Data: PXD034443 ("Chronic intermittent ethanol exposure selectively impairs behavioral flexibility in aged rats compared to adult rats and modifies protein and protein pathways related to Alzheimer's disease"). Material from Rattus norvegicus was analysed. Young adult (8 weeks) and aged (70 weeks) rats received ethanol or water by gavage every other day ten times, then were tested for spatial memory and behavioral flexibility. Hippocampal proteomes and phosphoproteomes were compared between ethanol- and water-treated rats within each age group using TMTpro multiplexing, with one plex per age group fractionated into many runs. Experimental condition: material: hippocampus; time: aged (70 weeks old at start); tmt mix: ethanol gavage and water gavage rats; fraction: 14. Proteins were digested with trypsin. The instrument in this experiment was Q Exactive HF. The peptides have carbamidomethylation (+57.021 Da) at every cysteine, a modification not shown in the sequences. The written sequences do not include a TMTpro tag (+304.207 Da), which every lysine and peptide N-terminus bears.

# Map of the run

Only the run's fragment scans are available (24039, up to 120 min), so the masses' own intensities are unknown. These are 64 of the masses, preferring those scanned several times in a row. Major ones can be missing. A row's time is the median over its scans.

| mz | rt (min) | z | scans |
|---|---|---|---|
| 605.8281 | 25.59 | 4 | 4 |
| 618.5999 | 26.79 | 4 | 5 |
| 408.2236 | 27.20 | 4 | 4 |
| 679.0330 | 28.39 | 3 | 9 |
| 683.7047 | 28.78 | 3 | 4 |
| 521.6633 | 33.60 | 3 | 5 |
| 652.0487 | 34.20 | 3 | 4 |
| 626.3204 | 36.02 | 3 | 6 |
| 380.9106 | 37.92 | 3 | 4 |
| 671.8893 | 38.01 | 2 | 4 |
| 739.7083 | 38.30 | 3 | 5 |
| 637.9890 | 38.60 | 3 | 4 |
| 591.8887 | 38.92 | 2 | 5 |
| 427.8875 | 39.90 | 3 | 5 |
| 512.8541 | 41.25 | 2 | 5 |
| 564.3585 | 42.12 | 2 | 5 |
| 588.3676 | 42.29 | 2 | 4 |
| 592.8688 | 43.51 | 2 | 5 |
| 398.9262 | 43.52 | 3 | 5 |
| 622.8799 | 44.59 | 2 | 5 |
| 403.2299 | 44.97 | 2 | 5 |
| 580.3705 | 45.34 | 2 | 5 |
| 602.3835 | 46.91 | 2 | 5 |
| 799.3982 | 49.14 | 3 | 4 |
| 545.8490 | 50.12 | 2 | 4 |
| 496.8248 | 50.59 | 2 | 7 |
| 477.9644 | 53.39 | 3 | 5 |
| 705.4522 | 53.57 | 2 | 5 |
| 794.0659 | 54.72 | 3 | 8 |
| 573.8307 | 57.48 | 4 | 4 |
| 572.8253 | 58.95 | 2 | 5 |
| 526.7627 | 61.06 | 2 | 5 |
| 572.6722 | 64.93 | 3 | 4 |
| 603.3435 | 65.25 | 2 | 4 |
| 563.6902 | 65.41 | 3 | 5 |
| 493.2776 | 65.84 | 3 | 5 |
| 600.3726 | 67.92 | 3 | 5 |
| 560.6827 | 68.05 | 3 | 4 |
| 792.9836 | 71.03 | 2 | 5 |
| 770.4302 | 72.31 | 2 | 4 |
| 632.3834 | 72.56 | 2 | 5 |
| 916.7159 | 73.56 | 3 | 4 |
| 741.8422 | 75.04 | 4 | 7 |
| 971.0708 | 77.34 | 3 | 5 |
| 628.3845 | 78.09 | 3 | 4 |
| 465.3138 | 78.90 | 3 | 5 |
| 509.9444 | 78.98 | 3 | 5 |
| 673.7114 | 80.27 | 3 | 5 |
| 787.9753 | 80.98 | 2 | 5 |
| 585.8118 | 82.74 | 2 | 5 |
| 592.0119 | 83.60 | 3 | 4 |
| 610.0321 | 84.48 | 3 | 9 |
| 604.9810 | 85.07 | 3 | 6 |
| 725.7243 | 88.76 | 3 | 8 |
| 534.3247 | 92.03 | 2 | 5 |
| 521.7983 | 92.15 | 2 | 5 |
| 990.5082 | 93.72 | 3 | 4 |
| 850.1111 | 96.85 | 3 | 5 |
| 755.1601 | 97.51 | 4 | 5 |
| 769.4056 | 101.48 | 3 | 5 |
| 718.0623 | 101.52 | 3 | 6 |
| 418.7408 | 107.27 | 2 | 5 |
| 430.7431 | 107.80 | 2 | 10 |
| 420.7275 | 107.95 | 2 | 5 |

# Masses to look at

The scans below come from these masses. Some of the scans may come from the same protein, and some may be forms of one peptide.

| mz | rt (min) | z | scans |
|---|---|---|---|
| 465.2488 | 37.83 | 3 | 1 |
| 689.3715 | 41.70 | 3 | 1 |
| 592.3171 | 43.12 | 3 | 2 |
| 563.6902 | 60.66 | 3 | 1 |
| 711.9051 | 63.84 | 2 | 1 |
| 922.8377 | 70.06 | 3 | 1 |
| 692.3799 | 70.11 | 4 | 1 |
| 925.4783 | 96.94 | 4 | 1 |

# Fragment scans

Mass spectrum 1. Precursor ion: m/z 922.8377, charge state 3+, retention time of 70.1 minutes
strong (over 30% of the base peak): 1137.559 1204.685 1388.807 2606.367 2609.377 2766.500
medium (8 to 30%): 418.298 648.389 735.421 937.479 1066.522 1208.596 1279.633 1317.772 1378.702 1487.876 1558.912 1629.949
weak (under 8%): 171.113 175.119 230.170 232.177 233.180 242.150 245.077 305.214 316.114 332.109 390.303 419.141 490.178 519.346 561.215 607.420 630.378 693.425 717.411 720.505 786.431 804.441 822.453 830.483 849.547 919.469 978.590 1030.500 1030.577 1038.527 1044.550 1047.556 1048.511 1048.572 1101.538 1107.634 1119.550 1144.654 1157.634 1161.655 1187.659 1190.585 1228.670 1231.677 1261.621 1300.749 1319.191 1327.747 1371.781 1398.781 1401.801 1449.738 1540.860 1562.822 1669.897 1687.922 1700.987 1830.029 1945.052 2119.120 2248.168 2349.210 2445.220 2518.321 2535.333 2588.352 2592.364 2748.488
Best hit: LTESSDEAAAVALPEEELKR
Probability: 0.99
Alternatives: none close
Identified fragments:
* 171.113 = int. AV
* 175.119 = y1
* 242.150 = int. AAV
* 245.077 = int. DE
* 305.214 = whole tag
* 316.114 = int. DEA
* 332.109 = int. SDE
* 390.303 = a1
* 418.298 = b1
* 419.141 = int. ESSD
* 519.346 = b2
* 607.420 = y2
* 630.378 = b3-H2O
* 648.389 = b3
* 717.411 = b4-H2O
* 720.505 = y3
* 735.421 = b4
* 804.441 = b5-H2O
* 822.453 = b5
* 849.547 = y4
* 919.469 = b6-H2O
* 937.479 = b6
* 978.590 = y5
* 1030.577 = int. PEEELK
* 1038.527 = a7
* 1048.511 = b7-H2O
* 1066.522 = b7
* 1107.634 = y6
* 1119.550 = b8-H2O
* 1137.559 = b8
* 1187.659 = y7-NH3
* 1190.585 = b9-H2O
* 1204.685 = y7
* 1208.596 = b9
* 1261.621 = b10-H2O
* 1279.633 = b10
* 1300.749 = y8-NH3
* 1317.772 = y8
* 1371.781 = y9-NH3
* 1378.702 = b11
* 1388.807 = y9
* 1449.738 = b12
* 1487.876 = y10
* 1558.912 = y11
* 1562.822 = b13
* 1629.949 = y12
* 1700.987 = y13
* 1830.029 = y14
* 1945.052 = y15
* 2119.120 = y17
* 2248.168 = y18
* 2349.210 = y19
* 2766.500 = precursor

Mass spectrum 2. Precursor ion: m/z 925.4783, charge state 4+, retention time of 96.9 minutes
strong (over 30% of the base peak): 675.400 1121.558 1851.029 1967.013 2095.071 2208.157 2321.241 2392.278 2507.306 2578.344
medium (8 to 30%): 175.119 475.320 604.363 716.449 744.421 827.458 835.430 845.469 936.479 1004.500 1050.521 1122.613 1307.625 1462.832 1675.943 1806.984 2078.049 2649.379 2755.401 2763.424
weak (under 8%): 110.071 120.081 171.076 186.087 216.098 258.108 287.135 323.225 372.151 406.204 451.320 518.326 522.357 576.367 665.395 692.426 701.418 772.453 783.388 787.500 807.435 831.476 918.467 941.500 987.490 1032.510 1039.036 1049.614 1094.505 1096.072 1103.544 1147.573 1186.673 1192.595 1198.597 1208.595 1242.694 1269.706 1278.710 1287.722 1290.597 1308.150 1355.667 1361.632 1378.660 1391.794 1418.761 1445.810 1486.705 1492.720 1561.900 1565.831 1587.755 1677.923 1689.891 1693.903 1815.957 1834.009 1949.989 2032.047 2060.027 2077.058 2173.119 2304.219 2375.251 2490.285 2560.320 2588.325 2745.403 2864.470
Best hit: GIEACTNAADALLQCMNVALRPGHDMLLAIR
Probability: 0.99
Alternatives: none close
Identified fragments:
* 110.071 = imm. H
* 175.119 = y1
* 186.087 = int. NA
* 216.098 = int. TN
* 258.108 = int. AAD
* 287.135 = int. TNA
* 372.151 = int. NAAD
* 475.320 = b2
* 576.367 = a3
* 604.363 = b3
* 675.400 = b4
* 716.449 = y6
* 772.453 = y14-H2O++
* 807.435 = a5
* 831.476 = y7
* 835.430 = b5
* 918.467 = b6-H2O
* 936.479 = b6
* 1032.510 = y28+++
* 1039.036 = y18-H2O++
* 1050.521 = b7
* 1096.072 = y19-NH3++
* 1103.544 = b8-H2O
* 1121.558 = b8
* 1122.613 = y10
* 1192.595 = b9
* 1278.710 = y11
* 1290.597 = b10-NH3
* 1307.625 = b10
* 1361.632 = b11-NH3
* 1378.660 = b11
* 1391.794 = y12
* 1445.810 = y13-NH3
* 1462.832 = y13
* 1561.900 = y14
* 1675.943 = y15
* 1806.984 = y16
* 1949.989 = y17-NH3
* 1967.013 = y17
* 2077.058 = y18-H2O
* 2078.049 = y18-NH3
* 2095.071 = y18
* 2208.157 = y19
* 2304.219 = y20-NH3
* 2321.241 = y20
* 2375.251 = y21-NH3
* 2392.278 = y21
* 2490.285 = y22-NH3
* 2507.306 = y22
* 2560.320 = y23-H2O
* 2578.344 = y23
* 2649.379 = y24
* 2745.403 = y25-H2O
* 2763.424 = y25
* 2864.470 = y26

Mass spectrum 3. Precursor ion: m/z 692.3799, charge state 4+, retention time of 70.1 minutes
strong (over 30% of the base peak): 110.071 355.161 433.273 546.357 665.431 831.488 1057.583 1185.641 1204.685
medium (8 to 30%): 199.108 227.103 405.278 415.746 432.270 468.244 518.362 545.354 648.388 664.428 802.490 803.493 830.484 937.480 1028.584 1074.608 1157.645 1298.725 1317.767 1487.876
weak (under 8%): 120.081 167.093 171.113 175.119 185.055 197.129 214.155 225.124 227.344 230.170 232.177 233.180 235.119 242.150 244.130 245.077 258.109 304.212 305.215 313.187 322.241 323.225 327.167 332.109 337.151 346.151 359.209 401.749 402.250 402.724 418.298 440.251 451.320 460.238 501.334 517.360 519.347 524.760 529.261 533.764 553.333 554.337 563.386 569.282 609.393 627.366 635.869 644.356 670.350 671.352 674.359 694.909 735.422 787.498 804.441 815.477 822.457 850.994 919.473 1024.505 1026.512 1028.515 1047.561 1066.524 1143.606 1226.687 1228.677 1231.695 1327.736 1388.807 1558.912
The same neutral mass as scan 1, at another charge and at about the same time. Shared peaks include scan 1's b6, b7, y1, y7, y8, y9, y10 and y11.
Best hit: LTESSDEAAAVALPEEELKR
Probability: 0.90
Alternatives: none close
Identified fragments:
* 175.119 = y1
* 304.212 = y2++
* 305.215 = whole tag
* 418.298 = b1
* 501.334 = b2-H2O
* 519.347 = b2
* 648.388 = b3
* 694.909 = y9++
* 735.422 = b4
* 804.441 = b5-H2O
* 815.477 = y12++
* 822.457 = b5
* 850.994 = y13++
* 919.473 = b6-H2O
* 937.480 = b6
* 1066.524 = b7
* 1204.685 = y7
* 1317.767 = y8
* 1388.807 = y9
* 1487.876 = y10
* 1558.912 = y11

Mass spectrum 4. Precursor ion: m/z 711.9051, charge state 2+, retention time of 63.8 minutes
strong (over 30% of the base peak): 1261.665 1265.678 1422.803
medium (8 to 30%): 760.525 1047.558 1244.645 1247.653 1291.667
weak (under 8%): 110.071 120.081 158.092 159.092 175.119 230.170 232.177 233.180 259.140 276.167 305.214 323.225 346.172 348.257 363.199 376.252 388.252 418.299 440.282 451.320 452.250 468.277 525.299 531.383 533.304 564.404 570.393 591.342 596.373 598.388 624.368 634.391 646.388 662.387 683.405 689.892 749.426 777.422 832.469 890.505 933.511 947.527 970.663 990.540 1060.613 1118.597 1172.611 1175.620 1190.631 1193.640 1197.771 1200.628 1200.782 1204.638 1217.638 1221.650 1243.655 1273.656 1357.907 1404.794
Best hit: AGGTWLGISTR
Probability: 0.90
Alternatives: none close
Identified fragments:
* 158.092 = y1-NH3
* 159.092 = imm. W
* 175.119 = y1
* 259.140 = y2-NH3
* 276.167 = y2
* 305.214 = whole tag
* 346.172 = y3-NH3
* 348.257 = a1
* 363.199 = y3
* 376.252 = b1
* 533.304 = y5
* 591.342 = b4
* 646.388 = y6
* 749.426 = a5
* 777.422 = b5
* 832.469 = y7
* 890.505 = b6
* 933.511 = y8
* 947.527 = b7
* 990.540 = y9
* 1047.558 = y10
* 1060.613 = b8
* 1422.803 = precursor

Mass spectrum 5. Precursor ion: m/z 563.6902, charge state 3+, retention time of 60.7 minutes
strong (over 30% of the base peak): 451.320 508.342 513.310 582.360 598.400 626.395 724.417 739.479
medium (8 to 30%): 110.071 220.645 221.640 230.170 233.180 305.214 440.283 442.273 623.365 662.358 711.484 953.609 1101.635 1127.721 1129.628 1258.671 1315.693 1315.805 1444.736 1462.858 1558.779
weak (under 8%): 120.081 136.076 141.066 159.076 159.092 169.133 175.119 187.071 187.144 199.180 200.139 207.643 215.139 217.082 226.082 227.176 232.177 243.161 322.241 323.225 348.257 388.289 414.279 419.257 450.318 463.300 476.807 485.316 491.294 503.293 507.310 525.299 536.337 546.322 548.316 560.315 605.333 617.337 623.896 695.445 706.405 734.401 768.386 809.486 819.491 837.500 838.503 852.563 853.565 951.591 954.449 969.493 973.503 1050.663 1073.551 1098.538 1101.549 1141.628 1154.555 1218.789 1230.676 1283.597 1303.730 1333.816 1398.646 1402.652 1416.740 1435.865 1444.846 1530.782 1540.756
Best hit: HAIILLTDGK
Probability: 0.99
Alternatives: none close
Identified fragments:
* 110.071 = imm. H
* 187.144 = int. LT-CO
* 199.180 = int. II-CO
* 215.139 = int. LT
* 217.082 = int. TD
* 221.640 = b1++
* 227.176 = int. II
* 305.214 = whole tag
* 414.279 = a1
* 419.257 = y5++
* 442.273 = b1
* 451.320 = y1
* 485.316 = a2
* 508.342 = y2
* 513.310 = b2
* 582.360 = b8-H2O++
* 598.400 = a3
* 623.365 = y3
* 626.395 = b3
* 706.405 = y4-H2O
* 711.484 = a4
* 724.417 = y4
* 739.479 = b4
* 819.491 = y5-H2O
* 837.500 = y5
* 852.563 = b5

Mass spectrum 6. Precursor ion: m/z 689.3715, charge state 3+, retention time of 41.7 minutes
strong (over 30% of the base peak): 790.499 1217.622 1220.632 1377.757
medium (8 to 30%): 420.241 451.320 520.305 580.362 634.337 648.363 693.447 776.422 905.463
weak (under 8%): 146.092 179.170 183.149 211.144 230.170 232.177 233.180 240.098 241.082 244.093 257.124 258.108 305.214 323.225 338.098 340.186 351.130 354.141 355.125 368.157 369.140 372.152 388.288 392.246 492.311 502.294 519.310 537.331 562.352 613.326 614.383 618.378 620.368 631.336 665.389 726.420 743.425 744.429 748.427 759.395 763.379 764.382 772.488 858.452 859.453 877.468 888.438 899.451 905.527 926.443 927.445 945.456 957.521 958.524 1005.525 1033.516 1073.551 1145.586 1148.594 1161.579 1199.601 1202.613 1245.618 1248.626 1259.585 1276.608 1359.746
Best hit: SQQQEQQDPLEK
Probability: 0.99
Alternatives: none close
Identified fragments:
* 305.214 = whole tag
* 340.186 = int. PLE
* 372.152 = int. QQD
* 392.246 = b1
* 451.320 = y1
* 492.311 = a2
* 502.294 = b2-H2O
* 520.305 = b2
* 562.352 = y2-H2O
* 580.362 = y2
* 620.368 = a3
* 631.336 = b3-NH3
* 648.363 = b3
* 693.447 = y3
* 748.427 = a4
* 759.395 = b4-NH3
* 772.488 = y4-H2O
* 776.422 = b4
* 790.499 = y4
* 877.468 = a5
* 888.438 = b5-NH3
* 905.463 = b5
* 905.527 = y5
* 1005.525 = a6
* 1033.516 = b6
* 1161.579 = b7
* 1259.585 = b8-NH3
* 1276.608 = b8

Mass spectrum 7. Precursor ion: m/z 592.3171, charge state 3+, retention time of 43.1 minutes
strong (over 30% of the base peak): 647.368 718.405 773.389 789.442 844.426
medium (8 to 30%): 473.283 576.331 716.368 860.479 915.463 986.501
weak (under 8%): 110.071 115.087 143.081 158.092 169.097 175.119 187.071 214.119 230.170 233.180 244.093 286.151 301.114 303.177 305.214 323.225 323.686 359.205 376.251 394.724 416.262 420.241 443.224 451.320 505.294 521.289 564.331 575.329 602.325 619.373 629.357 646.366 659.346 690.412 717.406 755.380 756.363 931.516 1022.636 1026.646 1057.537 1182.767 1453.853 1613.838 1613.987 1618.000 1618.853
Best hit: AEAAAAAAAGGGEGLQR
Probability: 0.99
Alternatives: none close
Identified fragments:
* 115.087 = int. AA-CO
* 143.081 = int. AA
* 158.092 = y1-NH3
* 175.119 = y1
* 187.071 = int. GE
* 214.119 = int. AAA
* 244.093 = int. GGE
* 286.151 = y2-NH3
* 301.114 = int. GGGE
* 303.177 = y2
* 305.214 = whole tag
* 376.251 = b1
* 416.262 = y3
* 473.283 = y4
* 505.294 = b2
* 576.331 = b3
* 602.325 = y5
* 619.373 = a4
* 629.357 = b4-H2O
* 647.368 = b4
* 659.346 = y6
* 690.412 = a5
* 716.368 = y7
* 718.405 = b5
* 755.380 = y8-H2O
* 756.363 = y8-NH3
* 773.389 = y8
* 789.442 = b6
* 844.426 = y9
* 860.479 = b7
* 915.463 = y10
* 931.516 = b8
* 986.501 = y11
* 1057.537 = y12

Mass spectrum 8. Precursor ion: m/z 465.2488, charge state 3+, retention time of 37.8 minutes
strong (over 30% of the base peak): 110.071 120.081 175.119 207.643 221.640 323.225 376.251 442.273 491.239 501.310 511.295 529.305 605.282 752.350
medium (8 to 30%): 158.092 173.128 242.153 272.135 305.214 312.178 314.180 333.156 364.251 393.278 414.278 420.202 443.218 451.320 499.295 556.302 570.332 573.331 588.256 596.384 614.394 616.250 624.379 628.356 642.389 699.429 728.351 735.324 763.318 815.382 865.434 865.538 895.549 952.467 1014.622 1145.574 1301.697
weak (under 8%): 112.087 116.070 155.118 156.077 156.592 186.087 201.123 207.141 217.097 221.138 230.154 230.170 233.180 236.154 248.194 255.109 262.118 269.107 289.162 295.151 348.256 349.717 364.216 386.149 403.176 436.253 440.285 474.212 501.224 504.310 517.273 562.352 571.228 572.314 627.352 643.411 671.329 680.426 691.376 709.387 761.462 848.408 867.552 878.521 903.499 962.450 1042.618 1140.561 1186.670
Best hit: HSLFNAMNR
Probability: 0.99
Alternatives: none close
Identified fragments:
* 110.071 = imm. H
* 112.087 = imm. R-NH3
* 120.081 = imm. F
* 158.092 = y1-NH3
* 173.128 = int. SL-CO
* 175.119 = y1
* 186.087 = int. NA
* 201.123 = int. SL
* 221.640 = b1++
* 262.118 = int. FN
* 272.135 = y2-NH3
* 289.162 = y2
* 305.214 = whole tag
* 333.156 = int. FNA
* 403.176 = y3-NH3
* 414.278 = a1
* 420.202 = y3
* 442.273 = b1
* 474.212 = y4-NH3
* 491.239 = y4
* 501.310 = a2
* 511.295 = b2-H2O
* 529.305 = b2
* 588.256 = y5-NH3
* 605.282 = y5
* 614.394 = a3
* 624.379 = b3-H2O
* 642.389 = b3
* 735.324 = y6-NH3
* 752.350 = y6
* 848.408 = y7-NH3
* 865.434 = y7
* 903.499 = b5
* 952.467 = y8

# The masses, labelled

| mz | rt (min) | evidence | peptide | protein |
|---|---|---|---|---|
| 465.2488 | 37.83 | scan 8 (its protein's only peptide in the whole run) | HSLFNAMNR | Mid1ip1 (rests on one peptide) |
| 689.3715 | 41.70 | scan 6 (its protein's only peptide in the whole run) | SQQQEQQDPLEK | Cpeb4 (rests on one peptide) |
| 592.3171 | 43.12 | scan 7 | AEAAAAAAAGGGEGLQR | Adcy2 |
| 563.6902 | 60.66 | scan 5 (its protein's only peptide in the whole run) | HAIILLTDGK | Complement C2 (Q7TP05) (rests on one peptide) |
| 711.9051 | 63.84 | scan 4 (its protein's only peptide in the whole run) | AGGTWLGISTR | Tango2 (rests on one peptide) |
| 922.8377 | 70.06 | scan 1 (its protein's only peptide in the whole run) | LTESSDEAAAVALPEEELKR | Rab3gap1 (rests on one peptide) |
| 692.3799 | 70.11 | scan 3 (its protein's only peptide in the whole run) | LTESSDEAAAVALPEEELKR | Rab3gap1 (rests on one peptide) |
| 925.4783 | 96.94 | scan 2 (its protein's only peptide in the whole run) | GIEACTNAADALLQCMNVALRPGHDMLLAIR | Exoc1 (rests on one peptide) |